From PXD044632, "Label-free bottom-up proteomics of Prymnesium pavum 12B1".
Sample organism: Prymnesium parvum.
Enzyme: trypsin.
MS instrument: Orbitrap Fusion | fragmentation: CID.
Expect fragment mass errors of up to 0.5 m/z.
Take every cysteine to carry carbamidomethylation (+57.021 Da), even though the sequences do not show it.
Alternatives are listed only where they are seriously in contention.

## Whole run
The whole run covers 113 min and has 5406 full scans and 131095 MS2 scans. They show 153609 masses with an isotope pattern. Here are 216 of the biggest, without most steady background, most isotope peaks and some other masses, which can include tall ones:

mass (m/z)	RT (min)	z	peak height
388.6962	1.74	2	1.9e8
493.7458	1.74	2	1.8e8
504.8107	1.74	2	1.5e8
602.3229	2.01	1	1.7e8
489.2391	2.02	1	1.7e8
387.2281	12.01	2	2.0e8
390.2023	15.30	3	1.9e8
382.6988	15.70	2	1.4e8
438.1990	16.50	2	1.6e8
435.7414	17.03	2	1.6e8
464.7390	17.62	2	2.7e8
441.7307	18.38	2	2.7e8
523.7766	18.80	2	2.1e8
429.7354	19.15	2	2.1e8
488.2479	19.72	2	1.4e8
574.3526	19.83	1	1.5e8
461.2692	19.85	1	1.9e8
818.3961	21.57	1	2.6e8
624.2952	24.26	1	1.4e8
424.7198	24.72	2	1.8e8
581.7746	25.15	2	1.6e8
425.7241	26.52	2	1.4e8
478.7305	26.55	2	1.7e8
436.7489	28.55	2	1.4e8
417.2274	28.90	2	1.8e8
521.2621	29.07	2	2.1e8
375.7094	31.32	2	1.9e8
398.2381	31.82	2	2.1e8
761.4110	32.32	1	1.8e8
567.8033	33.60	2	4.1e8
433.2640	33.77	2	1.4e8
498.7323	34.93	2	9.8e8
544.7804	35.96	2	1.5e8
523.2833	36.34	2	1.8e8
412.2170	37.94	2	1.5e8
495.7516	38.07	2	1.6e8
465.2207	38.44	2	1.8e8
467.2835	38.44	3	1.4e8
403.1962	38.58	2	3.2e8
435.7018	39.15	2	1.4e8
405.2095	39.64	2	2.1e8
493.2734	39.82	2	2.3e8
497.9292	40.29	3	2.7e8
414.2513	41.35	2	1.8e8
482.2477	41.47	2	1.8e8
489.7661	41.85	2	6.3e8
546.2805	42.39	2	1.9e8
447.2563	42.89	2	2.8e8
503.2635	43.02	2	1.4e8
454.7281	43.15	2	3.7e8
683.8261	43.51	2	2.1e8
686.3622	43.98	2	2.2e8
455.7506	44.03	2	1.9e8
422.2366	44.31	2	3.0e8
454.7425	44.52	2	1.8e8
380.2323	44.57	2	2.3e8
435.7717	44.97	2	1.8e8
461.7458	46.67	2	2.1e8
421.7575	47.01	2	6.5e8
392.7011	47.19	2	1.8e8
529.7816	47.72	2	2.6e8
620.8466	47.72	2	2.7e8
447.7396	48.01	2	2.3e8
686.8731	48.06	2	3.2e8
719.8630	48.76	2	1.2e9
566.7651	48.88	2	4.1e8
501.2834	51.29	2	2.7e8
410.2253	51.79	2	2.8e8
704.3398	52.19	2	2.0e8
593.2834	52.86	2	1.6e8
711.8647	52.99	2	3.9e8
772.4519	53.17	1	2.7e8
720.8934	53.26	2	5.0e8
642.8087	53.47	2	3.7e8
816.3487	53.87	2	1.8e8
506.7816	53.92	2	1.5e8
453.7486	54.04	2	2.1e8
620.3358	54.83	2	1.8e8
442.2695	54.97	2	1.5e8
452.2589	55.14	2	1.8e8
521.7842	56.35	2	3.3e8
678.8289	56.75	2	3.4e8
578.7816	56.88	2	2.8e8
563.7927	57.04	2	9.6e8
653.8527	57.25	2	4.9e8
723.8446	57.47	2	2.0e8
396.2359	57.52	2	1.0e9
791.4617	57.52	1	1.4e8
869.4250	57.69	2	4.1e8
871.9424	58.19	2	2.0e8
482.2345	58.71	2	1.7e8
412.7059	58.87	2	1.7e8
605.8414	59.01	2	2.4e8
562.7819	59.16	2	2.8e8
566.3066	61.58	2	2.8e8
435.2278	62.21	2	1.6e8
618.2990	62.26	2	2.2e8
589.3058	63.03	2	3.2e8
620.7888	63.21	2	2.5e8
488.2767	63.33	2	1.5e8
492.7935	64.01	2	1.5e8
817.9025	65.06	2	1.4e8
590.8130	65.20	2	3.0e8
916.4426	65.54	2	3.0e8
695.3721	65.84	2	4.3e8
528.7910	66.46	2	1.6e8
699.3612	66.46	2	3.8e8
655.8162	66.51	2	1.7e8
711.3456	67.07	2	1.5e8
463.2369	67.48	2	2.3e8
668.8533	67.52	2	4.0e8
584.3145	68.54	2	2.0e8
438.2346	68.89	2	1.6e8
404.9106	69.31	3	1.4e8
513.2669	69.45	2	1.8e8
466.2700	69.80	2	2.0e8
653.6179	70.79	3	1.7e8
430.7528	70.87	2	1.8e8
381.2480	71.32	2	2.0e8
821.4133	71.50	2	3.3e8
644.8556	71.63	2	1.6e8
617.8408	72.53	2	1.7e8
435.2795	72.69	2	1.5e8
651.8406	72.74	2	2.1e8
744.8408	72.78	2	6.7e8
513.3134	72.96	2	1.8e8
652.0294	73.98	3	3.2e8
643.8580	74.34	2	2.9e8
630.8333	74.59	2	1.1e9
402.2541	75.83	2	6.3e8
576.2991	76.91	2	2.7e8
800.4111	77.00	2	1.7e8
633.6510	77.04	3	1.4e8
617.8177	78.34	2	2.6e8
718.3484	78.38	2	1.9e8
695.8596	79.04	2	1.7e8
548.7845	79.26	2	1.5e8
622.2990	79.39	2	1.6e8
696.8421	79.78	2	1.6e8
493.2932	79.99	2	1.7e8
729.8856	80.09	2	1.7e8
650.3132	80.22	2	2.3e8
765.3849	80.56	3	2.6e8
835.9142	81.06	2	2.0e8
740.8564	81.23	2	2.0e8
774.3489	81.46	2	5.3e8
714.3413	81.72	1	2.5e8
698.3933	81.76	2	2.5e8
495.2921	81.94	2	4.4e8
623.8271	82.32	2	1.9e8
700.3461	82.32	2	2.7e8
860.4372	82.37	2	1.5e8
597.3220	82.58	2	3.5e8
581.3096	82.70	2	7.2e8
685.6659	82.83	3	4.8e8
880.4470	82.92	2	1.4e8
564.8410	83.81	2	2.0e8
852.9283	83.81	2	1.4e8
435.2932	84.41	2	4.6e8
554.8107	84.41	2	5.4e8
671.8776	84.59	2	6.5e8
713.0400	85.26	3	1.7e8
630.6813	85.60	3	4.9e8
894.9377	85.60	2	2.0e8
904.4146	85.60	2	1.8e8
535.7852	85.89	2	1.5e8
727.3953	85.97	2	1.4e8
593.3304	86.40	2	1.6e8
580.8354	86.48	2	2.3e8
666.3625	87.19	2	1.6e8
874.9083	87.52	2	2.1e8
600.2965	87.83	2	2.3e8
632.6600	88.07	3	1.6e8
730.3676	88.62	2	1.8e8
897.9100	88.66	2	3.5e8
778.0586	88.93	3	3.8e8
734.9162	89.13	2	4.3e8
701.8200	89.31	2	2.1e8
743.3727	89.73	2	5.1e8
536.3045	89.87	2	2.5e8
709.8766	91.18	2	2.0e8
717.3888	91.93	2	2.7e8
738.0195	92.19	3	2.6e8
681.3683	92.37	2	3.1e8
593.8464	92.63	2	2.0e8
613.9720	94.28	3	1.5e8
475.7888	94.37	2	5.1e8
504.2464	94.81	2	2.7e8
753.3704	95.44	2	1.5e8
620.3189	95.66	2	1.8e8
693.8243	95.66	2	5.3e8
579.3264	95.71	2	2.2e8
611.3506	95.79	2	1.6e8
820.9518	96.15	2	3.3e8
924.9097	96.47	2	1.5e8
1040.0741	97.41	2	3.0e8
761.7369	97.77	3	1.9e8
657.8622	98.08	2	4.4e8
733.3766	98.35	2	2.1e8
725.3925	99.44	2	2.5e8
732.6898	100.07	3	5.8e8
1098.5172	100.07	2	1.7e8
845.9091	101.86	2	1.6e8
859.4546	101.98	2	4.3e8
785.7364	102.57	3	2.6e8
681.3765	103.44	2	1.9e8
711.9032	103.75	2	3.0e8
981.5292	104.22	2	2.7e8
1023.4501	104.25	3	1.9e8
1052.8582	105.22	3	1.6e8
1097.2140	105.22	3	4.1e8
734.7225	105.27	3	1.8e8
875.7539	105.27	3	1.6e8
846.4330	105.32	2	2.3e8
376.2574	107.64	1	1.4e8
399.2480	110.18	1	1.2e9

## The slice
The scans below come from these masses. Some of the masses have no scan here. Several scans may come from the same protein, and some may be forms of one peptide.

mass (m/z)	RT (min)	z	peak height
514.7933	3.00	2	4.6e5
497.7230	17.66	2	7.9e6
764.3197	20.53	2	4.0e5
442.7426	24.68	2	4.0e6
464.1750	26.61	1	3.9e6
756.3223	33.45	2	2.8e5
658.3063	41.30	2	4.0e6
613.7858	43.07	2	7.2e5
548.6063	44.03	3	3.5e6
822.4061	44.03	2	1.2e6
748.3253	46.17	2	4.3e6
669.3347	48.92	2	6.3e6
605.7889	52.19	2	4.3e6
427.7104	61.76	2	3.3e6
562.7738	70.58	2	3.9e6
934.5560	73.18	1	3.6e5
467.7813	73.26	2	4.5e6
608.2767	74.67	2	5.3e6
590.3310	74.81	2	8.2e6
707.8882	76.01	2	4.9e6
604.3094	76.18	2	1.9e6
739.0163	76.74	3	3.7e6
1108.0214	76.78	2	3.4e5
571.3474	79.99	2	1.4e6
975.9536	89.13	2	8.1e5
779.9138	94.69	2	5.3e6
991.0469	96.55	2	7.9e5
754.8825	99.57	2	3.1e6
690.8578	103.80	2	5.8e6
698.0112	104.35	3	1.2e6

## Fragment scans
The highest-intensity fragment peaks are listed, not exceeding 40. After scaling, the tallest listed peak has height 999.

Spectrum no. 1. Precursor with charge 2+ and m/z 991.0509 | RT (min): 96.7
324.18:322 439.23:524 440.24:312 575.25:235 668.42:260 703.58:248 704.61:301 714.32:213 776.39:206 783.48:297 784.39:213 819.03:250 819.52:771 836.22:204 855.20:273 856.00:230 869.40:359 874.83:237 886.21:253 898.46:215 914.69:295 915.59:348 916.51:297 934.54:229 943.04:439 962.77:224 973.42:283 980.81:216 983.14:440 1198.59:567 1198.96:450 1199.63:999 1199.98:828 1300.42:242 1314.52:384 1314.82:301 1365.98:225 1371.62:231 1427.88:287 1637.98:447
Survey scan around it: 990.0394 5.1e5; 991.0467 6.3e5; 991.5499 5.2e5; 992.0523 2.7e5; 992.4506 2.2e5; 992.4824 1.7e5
Best hit: DASAPLIDPSVVIKPSPFK (confidence 90%)
Annotated peaks:
m/z 575.25: y5
m/z 668.42: b7
m/z 703.58: y6
m/z 714.32: y13²⁺
m/z 783.48: b8
m/z 819.03: y15²⁺
m/z 898.46: y17²⁺ or y8-NH3
m/z 915.59: y8
m/z 1198.59: y11

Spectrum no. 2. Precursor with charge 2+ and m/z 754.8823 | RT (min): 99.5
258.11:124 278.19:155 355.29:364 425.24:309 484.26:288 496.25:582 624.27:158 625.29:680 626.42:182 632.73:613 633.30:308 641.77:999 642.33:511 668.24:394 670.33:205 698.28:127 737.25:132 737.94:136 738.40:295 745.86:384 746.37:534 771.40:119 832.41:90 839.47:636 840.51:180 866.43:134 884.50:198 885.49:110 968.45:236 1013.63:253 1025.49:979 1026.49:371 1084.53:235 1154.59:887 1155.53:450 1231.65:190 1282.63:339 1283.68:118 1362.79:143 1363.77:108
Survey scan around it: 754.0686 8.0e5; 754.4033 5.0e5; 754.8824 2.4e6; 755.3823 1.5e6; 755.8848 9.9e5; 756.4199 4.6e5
Best hit: LLQEGETLEAFMK (confidence 99%)
Annotated peaks:
m/z 278.19: y2
m/z 355.29: b3
m/z 425.24: y3
m/z 484.26: b4
m/z 496.25: y4
m/z 625.29: y5
m/z 626.42: y5 iso1
m/z 641.77: y11²⁺
m/z 670.33: b6
m/z 698.28: y12²⁺
m/z 738.40: y6
m/z 746.37: p-H2O²⁺
m/z 771.40: b7
m/z 839.47: y7
m/z 840.51: y7 iso1
m/z 866.43: b8-H2O
m/z 884.50: b8
m/z 885.49: b8 iso1
m/z 968.45: y8
m/z 1013.63: b9
m/z 1025.49: y9
m/z 1026.49: y9 iso1
m/z 1084.53: b10
m/z 1154.59: y10
m/z 1155.53: y10 iso1
m/z 1231.65: b11
m/z 1282.63: y11
m/z 1283.68: y11 iso1
m/z 1362.79: b12
m/z 1363.77: b12 iso1

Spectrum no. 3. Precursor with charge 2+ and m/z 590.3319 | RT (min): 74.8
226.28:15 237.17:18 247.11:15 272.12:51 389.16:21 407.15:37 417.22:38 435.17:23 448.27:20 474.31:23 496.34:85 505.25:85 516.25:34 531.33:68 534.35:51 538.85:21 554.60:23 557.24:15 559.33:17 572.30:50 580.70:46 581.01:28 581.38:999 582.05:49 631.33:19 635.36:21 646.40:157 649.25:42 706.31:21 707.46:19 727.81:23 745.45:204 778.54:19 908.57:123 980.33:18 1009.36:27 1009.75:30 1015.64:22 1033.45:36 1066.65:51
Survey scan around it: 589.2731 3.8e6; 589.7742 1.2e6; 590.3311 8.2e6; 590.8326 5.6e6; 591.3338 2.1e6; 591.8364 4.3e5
Best hit: LGTYVDGTLLK (confidence 99%)
Annotated peaks:
m/z 272.12: b3
m/z 407.15: a4
m/z 417.22: b4-H2O
m/z 435.17: b4
m/z 474.31: y4
m/z 496.34: y9-H2O²⁺
m/z 505.25: y9²⁺
m/z 516.25: b5-H2O
m/z 531.33: y5
m/z 534.35: b5
m/z 581.38: p-H2O²⁺
m/z 631.33: b6-H2O
m/z 646.40: y6
m/z 649.25: b6
m/z 706.31: b7
m/z 745.45: y7
m/z 908.57: y8
m/z 1009.36: y9
m/z 1015.64: b10-H2O
m/z 1033.45: b10
m/z 1066.65: y10

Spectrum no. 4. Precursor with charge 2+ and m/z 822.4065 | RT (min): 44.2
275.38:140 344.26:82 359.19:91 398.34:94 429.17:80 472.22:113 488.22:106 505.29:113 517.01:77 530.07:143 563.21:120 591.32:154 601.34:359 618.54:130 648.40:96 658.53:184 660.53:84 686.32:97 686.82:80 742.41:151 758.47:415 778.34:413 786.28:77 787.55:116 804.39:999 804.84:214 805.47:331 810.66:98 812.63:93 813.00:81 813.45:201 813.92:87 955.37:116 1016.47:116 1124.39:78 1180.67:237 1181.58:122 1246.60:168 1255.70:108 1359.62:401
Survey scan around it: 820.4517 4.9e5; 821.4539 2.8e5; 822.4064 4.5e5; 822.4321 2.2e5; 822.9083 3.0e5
Best hit: FHITENQNSAINGAK (confidence 99%)
Annotated peaks:
m/z 275.38: y3
m/z 398.34: b3
m/z 660.53: y7
m/z 742.41: b6
m/z 813.45: p-H2O²⁺
m/z 1016.47: y10
m/z 1124.39: b10-H2O
m/z 1246.60: y12
m/z 1255.70: b11
m/z 1359.62: y13

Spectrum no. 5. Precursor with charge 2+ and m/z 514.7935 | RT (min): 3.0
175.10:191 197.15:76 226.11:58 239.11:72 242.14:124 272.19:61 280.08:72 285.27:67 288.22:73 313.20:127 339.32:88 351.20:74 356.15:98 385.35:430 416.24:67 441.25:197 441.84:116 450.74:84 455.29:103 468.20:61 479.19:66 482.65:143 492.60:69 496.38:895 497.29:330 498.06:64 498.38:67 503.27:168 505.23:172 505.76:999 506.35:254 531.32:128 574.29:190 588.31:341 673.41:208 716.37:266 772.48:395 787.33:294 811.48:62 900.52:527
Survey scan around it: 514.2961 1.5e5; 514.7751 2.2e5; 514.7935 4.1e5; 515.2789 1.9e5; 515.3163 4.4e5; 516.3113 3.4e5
Best hit: KQVVASGSPR (confidence 99%)
Annotated peaks:
m/z 175.10: y1
m/z 239.11: b2-H2O
m/z 272.19: y2
m/z 339.32: b3-NH3
m/z 356.15: b3
m/z 416.24: y4
m/z 441.84: y9-H2O²⁺
m/z 450.74: y9²⁺
m/z 455.29: b4
m/z 503.27: y5
m/z 505.76: p-H2O²⁺
m/z 574.29: y6
m/z 673.41: y7
m/z 772.48: y8
m/z 900.52: y9

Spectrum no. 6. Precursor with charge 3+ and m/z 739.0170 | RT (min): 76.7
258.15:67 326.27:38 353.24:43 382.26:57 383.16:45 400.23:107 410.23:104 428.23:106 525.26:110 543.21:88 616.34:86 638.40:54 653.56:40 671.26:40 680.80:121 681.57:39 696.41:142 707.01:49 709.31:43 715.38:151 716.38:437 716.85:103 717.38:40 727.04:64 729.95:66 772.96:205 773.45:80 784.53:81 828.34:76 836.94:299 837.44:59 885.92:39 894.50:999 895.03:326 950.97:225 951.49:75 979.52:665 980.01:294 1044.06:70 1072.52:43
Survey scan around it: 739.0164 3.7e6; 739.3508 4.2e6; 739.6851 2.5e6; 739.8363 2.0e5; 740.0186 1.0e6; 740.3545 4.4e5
Best hit: AGEGLDQIAEEEETEVPSRR (confidence 99%)
Annotated peaks:
m/z 258.15: b3
m/z 400.23: y3-H2O or a5
m/z 410.23: b5-H2O
m/z 428.23: b5
m/z 525.26: b6-H2O
m/z 543.21: b6
m/z 616.34: y10²⁺
m/z 671.26: b7
m/z 680.80: y11²⁺
m/z 696.41: y18³⁺
m/z 715.38: y19³⁺
m/z 716.38: y12²⁺
m/z 772.96: y13²⁺
m/z 784.53: b8
m/z 836.94: y14²⁺
m/z 894.50: y15²⁺
m/z 950.97: y16²⁺
m/z 979.52: y17²⁺
m/z 1044.06: y18²⁺
m/z 1072.52: y19²⁺

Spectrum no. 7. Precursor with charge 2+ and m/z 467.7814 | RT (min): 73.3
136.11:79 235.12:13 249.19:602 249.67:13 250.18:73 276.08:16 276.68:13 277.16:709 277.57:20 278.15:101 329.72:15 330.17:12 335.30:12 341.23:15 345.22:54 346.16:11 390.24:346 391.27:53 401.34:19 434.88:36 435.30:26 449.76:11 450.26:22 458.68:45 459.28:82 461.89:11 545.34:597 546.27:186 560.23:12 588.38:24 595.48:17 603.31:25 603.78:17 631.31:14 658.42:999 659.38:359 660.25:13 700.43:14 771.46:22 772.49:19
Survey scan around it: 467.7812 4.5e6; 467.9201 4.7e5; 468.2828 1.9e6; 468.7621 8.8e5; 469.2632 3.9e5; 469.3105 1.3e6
Best hit: YLLPISTK (confidence 95%)
Annotated peaks:
m/z 249.19: a2
m/z 277.16: b2
m/z 390.24: b3
m/z 391.27: b3 iso1
m/z 458.68: p-H2O²⁺
m/z 545.34: y5
m/z 546.27: y5 iso1
m/z 658.42: y6
m/z 659.38: y6 iso1
m/z 771.46: y7

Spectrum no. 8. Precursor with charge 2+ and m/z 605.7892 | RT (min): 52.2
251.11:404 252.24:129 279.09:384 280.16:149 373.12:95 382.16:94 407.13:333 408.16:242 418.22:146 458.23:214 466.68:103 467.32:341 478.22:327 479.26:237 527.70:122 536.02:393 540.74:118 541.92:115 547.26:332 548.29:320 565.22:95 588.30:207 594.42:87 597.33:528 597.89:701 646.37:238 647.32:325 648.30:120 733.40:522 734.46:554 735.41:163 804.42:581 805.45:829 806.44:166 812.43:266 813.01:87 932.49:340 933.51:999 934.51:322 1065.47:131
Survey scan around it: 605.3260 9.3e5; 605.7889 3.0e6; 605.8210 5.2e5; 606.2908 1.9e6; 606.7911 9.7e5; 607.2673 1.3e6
Best hit: MFQASVEEAAK (confidence 99%)
Annotated peaks:
m/z 251.11: a2
m/z 279.09: b2
m/z 407.13: b3
m/z 418.22: y4
m/z 466.68: y9²⁺
m/z 478.22: b4
m/z 540.74: y10²⁺
m/z 547.26: y5
m/z 565.22: b5
m/z 646.37: y6
m/z 647.32: b6-NH3
m/z 648.30: b6-NH3 iso1
m/z 733.40: y7
m/z 804.42: y8
m/z 932.49: y9

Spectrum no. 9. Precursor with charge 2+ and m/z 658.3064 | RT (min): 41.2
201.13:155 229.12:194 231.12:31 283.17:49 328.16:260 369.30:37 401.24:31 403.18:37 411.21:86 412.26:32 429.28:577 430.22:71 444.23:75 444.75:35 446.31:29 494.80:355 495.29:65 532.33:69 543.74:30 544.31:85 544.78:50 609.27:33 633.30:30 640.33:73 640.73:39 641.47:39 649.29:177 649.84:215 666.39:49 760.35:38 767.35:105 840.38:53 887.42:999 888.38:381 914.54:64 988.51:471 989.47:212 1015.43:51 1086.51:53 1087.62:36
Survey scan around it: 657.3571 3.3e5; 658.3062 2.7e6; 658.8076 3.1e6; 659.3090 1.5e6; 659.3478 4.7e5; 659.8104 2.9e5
Best hit: DLVTPGNGEEER (confidence 90%)
Annotated peaks:
m/z 201.13: a2
m/z 229.12: b2
m/z 328.16: b3
m/z 401.24: a4
m/z 411.21: b4-H2O
m/z 429.28: b4
m/z 430.22: b4 iso1
m/z 444.23: y8²⁺
m/z 494.80: y9²⁺
m/z 544.31: y4-H2O or y10²⁺
m/z 649.29: p-H2O²⁺
m/z 887.42: y8
m/z 888.38: y8 iso1
m/z 988.51: y9
m/z 989.47: y9 iso1

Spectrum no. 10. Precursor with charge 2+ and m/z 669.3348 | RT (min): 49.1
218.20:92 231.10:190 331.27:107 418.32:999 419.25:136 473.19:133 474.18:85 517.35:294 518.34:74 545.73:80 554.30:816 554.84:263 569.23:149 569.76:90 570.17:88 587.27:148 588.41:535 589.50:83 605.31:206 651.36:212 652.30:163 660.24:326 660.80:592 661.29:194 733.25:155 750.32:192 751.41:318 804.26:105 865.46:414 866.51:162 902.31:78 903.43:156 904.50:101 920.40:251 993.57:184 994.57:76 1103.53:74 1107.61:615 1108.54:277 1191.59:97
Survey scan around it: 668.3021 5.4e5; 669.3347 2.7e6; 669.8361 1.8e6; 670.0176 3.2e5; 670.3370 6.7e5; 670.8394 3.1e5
Best hit: TENQNYAVSLAK (confidence 99%)
Annotated peaks:
m/z 218.20: y2
m/z 231.10: b2
m/z 331.27: y3
m/z 418.32: y4
m/z 419.25: y4 iso1
m/z 473.19: b4
m/z 517.35: y5
m/z 518.34: y5 iso1
m/z 554.30: y10²⁺
m/z 569.23: b5-H2O
m/z 587.27: b5
m/z 588.41: y6
m/z 589.50: y6 iso1
m/z 660.80: p-H2O²⁺
m/z 733.25: b6-NH3
m/z 750.32: b6
m/z 751.41: y7
m/z 804.26: b7-NH3
m/z 865.46: y8
m/z 866.51: y8 iso1
m/z 902.31: b8-H2O
m/z 903.43: b8-NH3
m/z 904.50: b8-NH3 iso1
m/z 920.40: b8
m/z 993.57: y9
m/z 994.57: y9 iso1
m/z 1103.53: b10-NH3
m/z 1107.61: y10
m/z 1108.54: y10 iso1
m/z 1191.59: b11

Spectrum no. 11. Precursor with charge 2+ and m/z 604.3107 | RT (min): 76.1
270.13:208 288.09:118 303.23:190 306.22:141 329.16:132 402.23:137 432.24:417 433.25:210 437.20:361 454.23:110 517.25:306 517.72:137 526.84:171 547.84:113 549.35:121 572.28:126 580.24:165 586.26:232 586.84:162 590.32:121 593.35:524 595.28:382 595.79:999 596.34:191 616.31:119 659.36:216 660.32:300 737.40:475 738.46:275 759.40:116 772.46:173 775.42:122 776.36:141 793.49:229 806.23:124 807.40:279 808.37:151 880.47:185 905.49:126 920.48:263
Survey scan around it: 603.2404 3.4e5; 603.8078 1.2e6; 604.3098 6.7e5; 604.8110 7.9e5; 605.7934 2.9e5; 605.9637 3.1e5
Best hit: ISGNVFFNGPR (confidence 75%); SSLLM[Oxidation]NLEQR with an M+1 precursor (confidence 5%)
The evidence is split between these peptides.
Annotated peaks for the first candidate:
m/z 329.16: y3
m/z 454.23: b5-NH3
m/z 547.84: y10²⁺
m/z 590.32: y5
m/z 595.79: p-H2O²⁺
m/z 737.40: y6
m/z 738.46: y6 iso1

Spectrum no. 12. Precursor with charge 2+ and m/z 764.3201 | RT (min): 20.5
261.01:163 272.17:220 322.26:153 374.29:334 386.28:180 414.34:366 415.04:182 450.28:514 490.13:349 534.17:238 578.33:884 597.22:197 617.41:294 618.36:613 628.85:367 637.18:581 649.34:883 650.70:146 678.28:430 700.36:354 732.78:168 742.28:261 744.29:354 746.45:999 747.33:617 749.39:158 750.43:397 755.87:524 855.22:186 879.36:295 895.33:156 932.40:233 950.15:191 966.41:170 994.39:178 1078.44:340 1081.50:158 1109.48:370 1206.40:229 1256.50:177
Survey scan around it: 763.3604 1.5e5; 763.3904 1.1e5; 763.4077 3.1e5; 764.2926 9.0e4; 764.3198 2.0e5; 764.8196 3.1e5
Best hit: TAVM[Oxidation]DDETAQQM[Oxidation]R (confidence 99%)
Annotated peaks:
m/z 272.17: b3
m/z 322.26: y2
m/z 450.28: y3
m/z 534.17: b5
m/z 578.33: y4
m/z 628.85: y10²⁺
m/z 649.34: y5
m/z 678.28: y11²⁺
m/z 750.43: y6
m/z 879.36: b8 or y7
m/z 932.40: b9-H2O
m/z 994.39: y8
m/z 1078.44: b10
m/z 1109.48: y9
m/z 1206.40: b11
m/z 1256.50: y10

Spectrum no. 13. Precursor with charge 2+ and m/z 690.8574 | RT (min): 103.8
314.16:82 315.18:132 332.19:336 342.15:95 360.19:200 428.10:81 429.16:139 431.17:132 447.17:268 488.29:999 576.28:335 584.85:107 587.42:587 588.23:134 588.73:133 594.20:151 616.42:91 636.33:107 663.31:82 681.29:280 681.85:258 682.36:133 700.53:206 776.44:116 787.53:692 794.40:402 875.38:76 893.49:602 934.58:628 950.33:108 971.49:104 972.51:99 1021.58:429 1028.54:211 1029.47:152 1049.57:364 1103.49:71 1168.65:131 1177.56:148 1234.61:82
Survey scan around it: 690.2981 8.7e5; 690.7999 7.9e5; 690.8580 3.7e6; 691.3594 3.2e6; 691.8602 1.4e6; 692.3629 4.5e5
Best hit: DPFSFSLVGVQGK (confidence 99%)
Annotated peaks:
m/z 314.16: y3-H2O
m/z 315.18: y3-NH3
m/z 332.19: y3 or a3
m/z 342.15: b3-H2O
m/z 360.19: b3
m/z 429.16: b4-H2O
m/z 431.17: y4
m/z 447.17: b4
m/z 488.29: y5
m/z 576.28: b5-H2O
m/z 584.85: y11²⁺
m/z 587.42: y6
m/z 588.23: y6 iso1
m/z 594.20: b5
m/z 663.31: b6-H2O
m/z 681.29: b6
m/z 681.85: p-H2O²⁺
m/z 700.53: y7
m/z 776.44: b7-H2O
m/z 787.53: y8
m/z 794.40: b7
m/z 875.38: b8-H2O
m/z 893.49: b8
m/z 934.58: y9
m/z 950.33: b9
m/z 1021.58: y10
m/z 1049.57: b10
m/z 1168.65: y11
m/z 1177.56: b11
m/z 1234.61: b12

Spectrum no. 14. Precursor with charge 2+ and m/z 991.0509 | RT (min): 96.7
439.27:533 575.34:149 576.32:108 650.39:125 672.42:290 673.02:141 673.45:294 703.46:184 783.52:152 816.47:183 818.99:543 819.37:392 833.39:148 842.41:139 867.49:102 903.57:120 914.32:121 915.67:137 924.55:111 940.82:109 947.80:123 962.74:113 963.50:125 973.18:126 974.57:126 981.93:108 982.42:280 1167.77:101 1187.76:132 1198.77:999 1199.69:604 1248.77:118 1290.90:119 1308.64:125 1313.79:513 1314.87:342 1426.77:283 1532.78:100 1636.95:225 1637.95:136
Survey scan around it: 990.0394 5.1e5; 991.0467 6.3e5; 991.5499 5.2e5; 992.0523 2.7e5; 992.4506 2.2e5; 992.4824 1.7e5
The same precursor as scan 1 and at about the same time. Shared peaks include scan 1's b8, y5, y6, y8, y11 and y15²⁺.
Best hit: DASAPLIDPSVVIKPSPFK (confidence 90%)
Annotated peaks:
m/z 575.34: y5
m/z 650.39: b7-H2O
m/z 703.46: y6
m/z 783.52: b8
m/z 816.47: y7
m/z 818.99: y15²⁺
m/z 915.67: y8
m/z 982.42: p-H2O²⁺
m/z 1198.77: y11
m/z 1199.69: y11 iso1
m/z 1313.79: y12
m/z 1314.87: y12 iso1
m/z 1426.77: y13
m/z 1636.95: y15
m/z 1637.95: y15 iso1

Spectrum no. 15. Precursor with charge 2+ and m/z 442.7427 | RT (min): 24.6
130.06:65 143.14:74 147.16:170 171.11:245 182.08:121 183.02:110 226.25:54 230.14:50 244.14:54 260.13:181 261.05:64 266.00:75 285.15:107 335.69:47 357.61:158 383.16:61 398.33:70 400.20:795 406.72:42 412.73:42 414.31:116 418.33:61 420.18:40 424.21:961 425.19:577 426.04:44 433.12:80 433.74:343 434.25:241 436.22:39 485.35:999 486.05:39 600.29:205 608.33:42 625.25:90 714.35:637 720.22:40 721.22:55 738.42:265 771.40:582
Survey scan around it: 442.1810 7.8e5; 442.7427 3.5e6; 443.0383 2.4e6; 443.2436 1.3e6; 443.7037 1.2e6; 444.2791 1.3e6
Best hit: LGNDPQLK (confidence 99%)
Annotated peaks:
m/z 130.06: y1-NH3
m/z 143.14: a2
m/z 147.16: y1
m/z 171.11: b2
m/z 260.13: y2
m/z 285.15: b3
m/z 357.61: y6²⁺
m/z 383.16: b4-NH3
m/z 400.20: b4
m/z 433.74: p-H2O²⁺
m/z 485.35: y4
m/z 600.29: y5
m/z 608.33: b6-NH3
m/z 625.25: b6
m/z 714.35: y6
m/z 738.42: b7
m/z 771.40: y7

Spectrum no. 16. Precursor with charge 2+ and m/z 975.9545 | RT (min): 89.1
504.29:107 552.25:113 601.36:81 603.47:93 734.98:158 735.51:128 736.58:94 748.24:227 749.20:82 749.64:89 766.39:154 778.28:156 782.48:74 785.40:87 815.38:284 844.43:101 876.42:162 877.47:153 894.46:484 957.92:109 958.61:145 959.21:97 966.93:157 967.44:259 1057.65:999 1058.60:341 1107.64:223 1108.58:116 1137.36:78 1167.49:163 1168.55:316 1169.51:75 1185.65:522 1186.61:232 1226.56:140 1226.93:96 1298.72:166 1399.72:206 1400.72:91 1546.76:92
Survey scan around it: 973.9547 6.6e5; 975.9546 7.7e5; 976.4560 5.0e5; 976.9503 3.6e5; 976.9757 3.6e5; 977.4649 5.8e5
Best hit: M[Oxidation]GAEFTIQPEDIVGGNEK (confidence 90%)
Annotated peaks:
m/z 504.29: y5
m/z 552.25: b5
m/z 603.47: y6
m/z 766.39: b7
m/z 876.42: b8-H2O
m/z 894.46: b8
m/z 966.93: p-H2O²⁺
m/z 1057.65: y10
m/z 1058.60: y10 iso1
m/z 1168.55: y11-NH3
m/z 1169.51: y11-NH3 iso1
m/z 1185.65: y11
m/z 1186.61: y11 iso1
m/z 1298.72: y12
m/z 1399.72: y13
m/z 1400.72: y13 iso1
m/z 1546.76: y14

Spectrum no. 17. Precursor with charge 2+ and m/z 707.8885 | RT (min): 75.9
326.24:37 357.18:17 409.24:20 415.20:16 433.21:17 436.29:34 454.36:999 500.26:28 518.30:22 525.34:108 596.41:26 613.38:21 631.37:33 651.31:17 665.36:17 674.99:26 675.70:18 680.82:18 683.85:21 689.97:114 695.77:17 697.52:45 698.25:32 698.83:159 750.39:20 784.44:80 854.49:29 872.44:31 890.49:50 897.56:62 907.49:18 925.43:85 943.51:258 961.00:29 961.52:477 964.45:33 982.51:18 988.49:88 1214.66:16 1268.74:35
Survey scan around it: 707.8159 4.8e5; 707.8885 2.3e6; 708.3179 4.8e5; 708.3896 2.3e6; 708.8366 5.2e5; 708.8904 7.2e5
Best hit: SLSTEISTAAPPLK (confidence 99%)
Annotated peaks:
m/z 357.18: y3
m/z 436.29: y4-H2O
m/z 454.36: y4
m/z 500.26: b5-H2O
m/z 518.30: b5
m/z 525.34: y5
m/z 596.41: y6
m/z 613.38: b6-H2O
m/z 631.37: b6
m/z 697.52: y7
m/z 698.83: p-H2O²⁺
m/z 784.44: y8
m/z 872.44: b9-H2O
m/z 890.49: b9
m/z 897.56: y9
m/z 943.51: b10-H2O
m/z 961.52: b10
m/z 1268.74: b13

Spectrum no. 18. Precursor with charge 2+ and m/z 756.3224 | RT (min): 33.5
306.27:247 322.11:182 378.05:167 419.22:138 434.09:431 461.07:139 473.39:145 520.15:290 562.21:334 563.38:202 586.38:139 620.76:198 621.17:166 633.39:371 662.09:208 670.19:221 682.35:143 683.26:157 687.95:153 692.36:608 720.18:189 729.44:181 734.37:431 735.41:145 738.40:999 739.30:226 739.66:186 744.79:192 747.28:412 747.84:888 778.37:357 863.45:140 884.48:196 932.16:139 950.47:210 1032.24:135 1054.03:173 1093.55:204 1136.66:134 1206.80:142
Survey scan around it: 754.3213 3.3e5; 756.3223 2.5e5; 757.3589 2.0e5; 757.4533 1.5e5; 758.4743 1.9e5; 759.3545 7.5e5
Relative to scan 12, the neutral mass is about 16.00 Da lighter. Moved by the same mass: that scan's y2 to 306.27, y3 to 434.09, y4 to 562.21, y5 to 633.39, y6 to 734.37.
Best hit: TAVM[Oxidation]DDETAQQMR (confidence 99%)
Annotated peaks:
m/z 306.27: y2
m/z 419.22: b4
m/z 434.09: y3
m/z 562.21: y4
m/z 620.76: y10²⁺
m/z 633.39: y5
m/z 734.37: y6
m/z 735.41: y6 iso1
m/z 747.28: p-H2O²⁺
m/z 778.37: b7
m/z 863.45: y7
m/z 950.47: b9
m/z 1093.55: y9

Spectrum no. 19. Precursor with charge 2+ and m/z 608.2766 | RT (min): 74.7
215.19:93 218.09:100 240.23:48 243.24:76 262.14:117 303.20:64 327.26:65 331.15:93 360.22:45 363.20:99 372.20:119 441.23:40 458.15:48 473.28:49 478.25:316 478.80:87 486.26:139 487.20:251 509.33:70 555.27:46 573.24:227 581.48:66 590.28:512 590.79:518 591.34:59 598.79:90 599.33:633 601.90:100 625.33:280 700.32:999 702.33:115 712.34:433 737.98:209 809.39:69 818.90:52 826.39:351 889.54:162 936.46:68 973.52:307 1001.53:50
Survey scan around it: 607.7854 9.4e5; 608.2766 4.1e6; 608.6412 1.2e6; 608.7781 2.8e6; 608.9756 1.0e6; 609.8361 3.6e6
Best hit: ELFNSFDTDK (confidence 99%)
Annotated peaks:
m/z 215.19: a2
m/z 243.24: b2
m/z 262.14: y2
m/z 363.20: y3
m/z 372.20: b3-H2O
m/z 478.25: y4
m/z 486.26: b4-H2O
m/z 487.20: b4-NH3
m/z 573.24: b5-H2O
m/z 591.34: b5
m/z 599.33: p-H2O²⁺
m/z 625.33: y5
m/z 712.34: y6
m/z 809.39: y7-NH3
m/z 826.39: y7
m/z 936.46: b8-H2O
m/z 973.52: y8

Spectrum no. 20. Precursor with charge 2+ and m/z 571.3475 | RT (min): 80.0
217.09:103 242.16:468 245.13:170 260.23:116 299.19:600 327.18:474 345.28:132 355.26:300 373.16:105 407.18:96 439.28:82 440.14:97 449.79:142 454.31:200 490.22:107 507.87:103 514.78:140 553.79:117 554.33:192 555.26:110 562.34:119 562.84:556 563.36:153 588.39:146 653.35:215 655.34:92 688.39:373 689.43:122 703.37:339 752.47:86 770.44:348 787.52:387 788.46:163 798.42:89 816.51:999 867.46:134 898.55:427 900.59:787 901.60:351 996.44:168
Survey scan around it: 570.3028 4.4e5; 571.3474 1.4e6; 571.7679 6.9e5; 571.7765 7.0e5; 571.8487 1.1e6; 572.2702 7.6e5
Best hit: LQLVSNINLK (confidence 99%)
Annotated peaks:
m/z 242.16: b2
m/z 260.23: y2
m/z 327.18: a3
m/z 355.26: b3
m/z 454.31: b4
m/z 514.78: y9²⁺
m/z 562.84: p-H2O²⁺
m/z 655.34: b6
m/z 688.39: y6
m/z 689.43: y6 iso1
m/z 770.44: y7-NH3
m/z 787.52: y7
m/z 788.46: y7 iso1
m/z 900.59: y8
m/z 901.60: y8 iso1

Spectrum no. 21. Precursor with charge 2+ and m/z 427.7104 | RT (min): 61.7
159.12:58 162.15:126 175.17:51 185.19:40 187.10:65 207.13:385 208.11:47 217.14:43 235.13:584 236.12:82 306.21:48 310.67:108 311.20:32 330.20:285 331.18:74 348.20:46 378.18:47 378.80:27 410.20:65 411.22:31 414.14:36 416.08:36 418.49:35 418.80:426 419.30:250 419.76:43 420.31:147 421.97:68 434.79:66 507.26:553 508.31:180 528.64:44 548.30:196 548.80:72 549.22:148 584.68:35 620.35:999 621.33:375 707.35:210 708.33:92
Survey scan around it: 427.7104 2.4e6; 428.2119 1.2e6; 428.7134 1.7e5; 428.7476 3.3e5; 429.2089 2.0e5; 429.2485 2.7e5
Best hit: FSLSNMR (confidence 99%)
Annotated peaks:
m/z 175.17: y1
m/z 207.13: a2
m/z 217.14: b2-H2O
m/z 235.13: b2
m/z 306.21: y2
m/z 310.67: y5²⁺
m/z 330.20: b3-H2O
m/z 348.20: b3
m/z 418.80: p-H2O²⁺
m/z 507.26: y4
m/z 508.31: y4 iso1
m/z 620.35: y5
m/z 621.33: y5 iso1
m/z 707.35: y6
m/z 708.33: y6 iso1

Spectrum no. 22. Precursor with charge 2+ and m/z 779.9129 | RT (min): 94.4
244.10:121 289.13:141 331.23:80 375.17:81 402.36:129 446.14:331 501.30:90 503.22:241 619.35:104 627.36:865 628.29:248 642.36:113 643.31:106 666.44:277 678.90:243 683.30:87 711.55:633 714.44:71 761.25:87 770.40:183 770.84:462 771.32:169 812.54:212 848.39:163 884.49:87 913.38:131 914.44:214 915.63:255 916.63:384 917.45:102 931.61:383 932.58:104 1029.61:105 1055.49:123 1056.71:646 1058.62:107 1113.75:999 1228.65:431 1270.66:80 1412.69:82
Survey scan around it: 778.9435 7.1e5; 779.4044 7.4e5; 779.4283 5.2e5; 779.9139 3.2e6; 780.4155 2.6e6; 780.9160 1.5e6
Best hit: MAQDGPFTPIVLAAK (confidence 99%)
Annotated peaks:
m/z 289.13: y3
m/z 331.23: b3
m/z 402.36: y4
m/z 446.14: b4
m/z 501.30: y5
m/z 503.22: b5
m/z 678.90: y13²⁺
m/z 711.55: y7
m/z 714.44: y14²⁺
m/z 770.84: p-H2O²⁺
m/z 812.54: y8
m/z 848.39: b8
m/z 1056.71: y10
m/z 1058.62: b10
m/z 1113.75: y11
m/z 1228.65: y12
m/z 1270.66: b12
m/z 1412.69: b14

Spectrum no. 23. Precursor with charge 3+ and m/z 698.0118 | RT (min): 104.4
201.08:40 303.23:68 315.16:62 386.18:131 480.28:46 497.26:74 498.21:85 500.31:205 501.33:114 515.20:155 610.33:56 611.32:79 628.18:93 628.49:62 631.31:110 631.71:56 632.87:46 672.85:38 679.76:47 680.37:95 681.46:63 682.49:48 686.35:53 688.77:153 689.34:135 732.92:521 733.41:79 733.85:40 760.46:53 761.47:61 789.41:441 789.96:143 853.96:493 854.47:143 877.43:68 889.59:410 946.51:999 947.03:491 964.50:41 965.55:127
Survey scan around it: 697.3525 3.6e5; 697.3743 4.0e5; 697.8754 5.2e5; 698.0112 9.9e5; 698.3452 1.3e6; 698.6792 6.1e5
Best hit: SLNAEIAEFAAATEAAGGDKR (confidence 90%)
Annotated peaks:
m/z 201.08: b2
m/z 303.23: y2
m/z 315.16: b3
m/z 386.18: b4
m/z 497.26: b5-H2O
m/z 498.21: b5-NH3
m/z 610.33: b6-H2O
m/z 611.32: b6-NH3
m/z 628.18: b6
m/z 631.31: y19³⁺
m/z 688.77: y14-NH3²⁺ or y14-H2O²⁺
m/z 732.92: y15²⁺
m/z 789.41: y16²⁺
m/z 853.96: y17²⁺
m/z 889.59: y18²⁺
m/z 946.51: y19²⁺

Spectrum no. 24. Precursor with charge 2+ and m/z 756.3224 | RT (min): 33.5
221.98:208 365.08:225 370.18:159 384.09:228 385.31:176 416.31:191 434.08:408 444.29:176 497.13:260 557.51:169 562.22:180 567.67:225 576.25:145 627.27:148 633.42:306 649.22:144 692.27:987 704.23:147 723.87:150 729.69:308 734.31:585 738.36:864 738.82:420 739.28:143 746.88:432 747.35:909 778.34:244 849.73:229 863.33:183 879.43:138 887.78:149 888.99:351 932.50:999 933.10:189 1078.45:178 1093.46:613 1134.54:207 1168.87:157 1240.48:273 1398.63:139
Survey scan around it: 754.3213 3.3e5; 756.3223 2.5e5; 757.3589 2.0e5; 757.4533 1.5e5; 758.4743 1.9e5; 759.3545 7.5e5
Same precursor as scan 18 and at about the same time. The peaks in common include scan 18's b7, y3, y4, y5, y6, y7 and y9.
Best hit: TAVM[Oxidation]DDETAQQMR (confidence 99%)
Annotated peaks:
m/z 434.08: y3
m/z 562.22: y4
m/z 633.42: y5
m/z 649.22: b6
m/z 734.31: y6
m/z 747.35: p-H2O²⁺
m/z 778.34: b7
m/z 863.33: y7
m/z 879.43: b8
m/z 1078.45: b10
m/z 1093.46: y9
m/z 1240.48: y10

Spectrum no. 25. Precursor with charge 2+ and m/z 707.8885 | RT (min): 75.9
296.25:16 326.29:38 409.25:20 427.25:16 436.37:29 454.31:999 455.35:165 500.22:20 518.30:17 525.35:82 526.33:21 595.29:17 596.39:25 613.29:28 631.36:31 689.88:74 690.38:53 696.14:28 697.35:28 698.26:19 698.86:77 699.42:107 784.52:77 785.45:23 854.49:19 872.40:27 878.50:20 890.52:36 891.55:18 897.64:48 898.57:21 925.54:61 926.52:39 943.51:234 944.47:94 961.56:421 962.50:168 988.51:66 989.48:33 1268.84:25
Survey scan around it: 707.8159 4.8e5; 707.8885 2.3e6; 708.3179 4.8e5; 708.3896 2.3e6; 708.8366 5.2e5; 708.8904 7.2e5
The same precursor as scan 17 and at about the same time. Recurring here: scan 17's b10, b13, y4, y5, y6, y7, y8 and y9.
Best hit: SLSTEISTAAPPLK (confidence 99%)
Annotated peaks:
m/z 436.37: y4-H2O
m/z 454.31: y4
m/z 455.35: y4 iso1
m/z 500.22: b5-H2O
m/z 518.30: b5
m/z 525.35: y5
m/z 526.33: y5 iso1
m/z 596.39: y6
m/z 613.29: b6-H2O
m/z 631.36: b6
m/z 690.38: a7
m/z 697.35: y7
m/z 698.86: p-H2O²⁺
m/z 784.52: y8
m/z 785.45: y8 iso1
m/z 872.40: b9-H2O
m/z 890.52: b9
m/z 891.55: b9 iso1
m/z 897.64: y9
m/z 898.57: y9 iso1
m/z 943.51: b10-H2O
m/z 944.47: b10-H2O iso1
m/z 961.56: b10
m/z 962.50: b10 iso1
m/z 1268.84: b13

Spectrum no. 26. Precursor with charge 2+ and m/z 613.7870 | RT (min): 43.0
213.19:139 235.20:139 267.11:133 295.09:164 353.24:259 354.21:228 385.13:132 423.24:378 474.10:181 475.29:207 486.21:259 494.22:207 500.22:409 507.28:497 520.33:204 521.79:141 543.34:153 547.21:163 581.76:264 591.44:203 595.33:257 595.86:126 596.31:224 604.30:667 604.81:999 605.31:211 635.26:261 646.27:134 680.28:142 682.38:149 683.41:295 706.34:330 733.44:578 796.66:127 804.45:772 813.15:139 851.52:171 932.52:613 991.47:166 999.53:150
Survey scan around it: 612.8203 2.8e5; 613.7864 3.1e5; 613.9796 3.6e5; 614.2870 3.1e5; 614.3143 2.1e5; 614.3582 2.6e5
Against scan 8, the neutral mass is about 16.00 Da heavier. Recurring here: that scan's y5, y6, y7, y8 and y9. Shifted by that mass: that scan's b2 to 295.09, b3 to 423.24, b4 to 494.22.
Best hit: M[Oxidation]FQASVEEAAK (confidence 99%)
Annotated peaks:
m/z 267.11: a2
m/z 295.09: b2
m/z 423.24: b3
m/z 494.22: b4
m/z 547.21: y5
m/z 604.81: p-H2O²⁺
m/z 646.27: y6
m/z 680.28: b6
m/z 733.44: y7
m/z 804.45: y8
m/z 932.52: y9
m/z 991.47: b9-H2O

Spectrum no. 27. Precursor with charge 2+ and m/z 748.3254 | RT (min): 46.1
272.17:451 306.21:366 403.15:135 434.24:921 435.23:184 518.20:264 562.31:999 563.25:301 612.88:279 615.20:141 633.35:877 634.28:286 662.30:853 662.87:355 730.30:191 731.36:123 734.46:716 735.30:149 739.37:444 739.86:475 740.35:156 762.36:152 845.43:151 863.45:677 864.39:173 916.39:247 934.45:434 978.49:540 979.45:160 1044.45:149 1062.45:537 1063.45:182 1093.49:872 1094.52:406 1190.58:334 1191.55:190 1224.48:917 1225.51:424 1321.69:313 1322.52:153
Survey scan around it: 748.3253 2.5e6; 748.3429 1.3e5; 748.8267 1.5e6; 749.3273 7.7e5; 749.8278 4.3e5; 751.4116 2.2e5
Against scan 18, this peptide measures about 15.99 Da lighter. Recurring here: scan 18's y2, y3, y4, y5, y6, y7 and y9. Moved by the same mass, divided by the ion's charge: that scan's b4 to 403.15, b7 to 762.36, b9 to 934.45, y10²⁺ to 612.88.
Best hit: TAVMDDETAQQMR (confidence 99%)
Annotated peaks:
m/z 272.17: b3
m/z 306.21: y2
m/z 403.15: b4
m/z 434.24: y3
m/z 435.23: y3 iso1
m/z 518.20: b5
m/z 562.31: y4
m/z 563.25: y4 iso1
m/z 612.88: y10²⁺
m/z 615.20: b6-H2O or y5-H2O
m/z 633.35: y5
m/z 634.28: y5 iso1
m/z 662.30: y11²⁺
m/z 734.46: y6
m/z 735.30: y6 iso1
m/z 739.37: p-H2O²⁺
m/z 762.36: b7
m/z 845.43: y7-H2O or b8-H2O
m/z 863.45: y7
m/z 864.39: y7 iso1
m/z 916.39: b9-H2O
m/z 934.45: b9
m/z 978.49: y8
m/z 979.45: y8 iso1
m/z 1044.45: b10-H2O
m/z 1062.45: b10
m/z 1063.45: b10 iso1
m/z 1093.49: y9
m/z 1094.52: y9 iso1
m/z 1190.58: b11
m/z 1191.55: b11 iso1
m/z 1224.48: y10
m/z 1225.51: y10 iso1
m/z 1321.69: b12
m/z 1322.52: b12 iso1

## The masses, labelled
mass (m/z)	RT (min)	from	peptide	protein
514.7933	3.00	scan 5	KQVVASGSPR	Uncharacterized protein (A0AB34JSK0)
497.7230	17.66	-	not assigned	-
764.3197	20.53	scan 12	TAVM[Oxidation]DDETAQQM[Oxidation]R	Fimbrin (A0AB34JAL3)
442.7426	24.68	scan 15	LGNDPQLK	Fimbrin (A0AB34JAL3)
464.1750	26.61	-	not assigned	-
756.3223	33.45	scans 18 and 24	TAVM[Oxidation]DDETAQQMR	Fimbrin (A0AB34JAL3)
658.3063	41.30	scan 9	DLVTPGNGEEER	Fimbrin (A0AB34JAL3)
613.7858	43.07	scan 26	M[Oxidation]FQASVEEAAK	Fimbrin (A0AB34JAL3)
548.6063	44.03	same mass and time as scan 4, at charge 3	FHITENQNSAINGAK	Fimbrin (A0AB34JAL3)
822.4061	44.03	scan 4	FHITENQNSAINGAK	Fimbrin (A0AB34JAL3)
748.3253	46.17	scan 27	TAVMDDETAQQMR	Fimbrin (A0AB34JAL3)
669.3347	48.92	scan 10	TENQNYAVSLAK	Fimbrin (A0AB34JAL3)
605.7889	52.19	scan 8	MFQASVEEAAK	Fimbrin (A0AB34JAL3)
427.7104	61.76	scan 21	FSLSNMR	Fimbrin (A0AB34JAL3)
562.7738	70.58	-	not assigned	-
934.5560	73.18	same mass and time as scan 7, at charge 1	YLLPISTK	Fimbrin (A0AB34JAL3)
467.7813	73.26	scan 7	YLLPISTK	Fimbrin (A0AB34JAL3)
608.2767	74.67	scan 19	ELFNSFDTDK	Fimbrin (A0AB34JAL3)
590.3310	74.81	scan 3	LGTYVDGTLLK	Fimbrin (A0AB34JAL3)
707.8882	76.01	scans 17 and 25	SLSTEISTAAPPLK	Fimbrin (A0AB34JAL3)
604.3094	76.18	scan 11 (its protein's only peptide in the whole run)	ISGNVFFNGPR (uncertain)	Right handed beta helix domain-containing protein (A0AB34IJS8), if the peptide is right (rests on one peptide)
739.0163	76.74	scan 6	AGEGLDQIAEEEETEVPSRR	Fimbrin (A0AB34JAL3)
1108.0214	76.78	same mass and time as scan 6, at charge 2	AGEGLDQIAEEEETEVPSRR	Fimbrin (A0AB34JAL3)
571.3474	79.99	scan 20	LQLVSNINLK	Fimbrin (A0AB34JAL3)
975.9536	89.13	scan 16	M[Oxidation]GAEFTIQPEDIVGGNEK	Fimbrin (A0AB34JAL3)
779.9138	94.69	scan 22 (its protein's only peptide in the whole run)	MAQDGPFTPIVLAAK	PS II complex 12 kDa extrinsic protein (A0AB34JDQ8) (rests on one peptide)
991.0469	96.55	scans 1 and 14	DASAPLIDPSVVIKPSPFK	Fimbrin (A0AB34JAL3)
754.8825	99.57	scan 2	LLQEGETLEAFMK	Fimbrin (A0AB34JAL3)
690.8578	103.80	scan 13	DPFSFSLVGVQGK	Fimbrin (A0AB34JAL3)
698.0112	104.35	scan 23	SLNAEIAEFAAATEAAGGDKR	Fimbrin (A0AB34JAL3)

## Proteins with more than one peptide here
- Scans 1, 2, 3, 4, 6, 7, 8, 9, 10, 12, 13, 14, 15, 16, 17, 18, 19, 20, 21, 23, 24, 25, 26 and 27: 18 peptides of Fimbrin (AB1Y20_003342, A0AB34JAL3). These scans cover residues 28-41, 88-134, 176-186, 327-346, 370-380, 462-484, 584-599, 639-653, 685-694, 702-714, 788-805, 902-926 and 1016-1027 of its 1085 residues.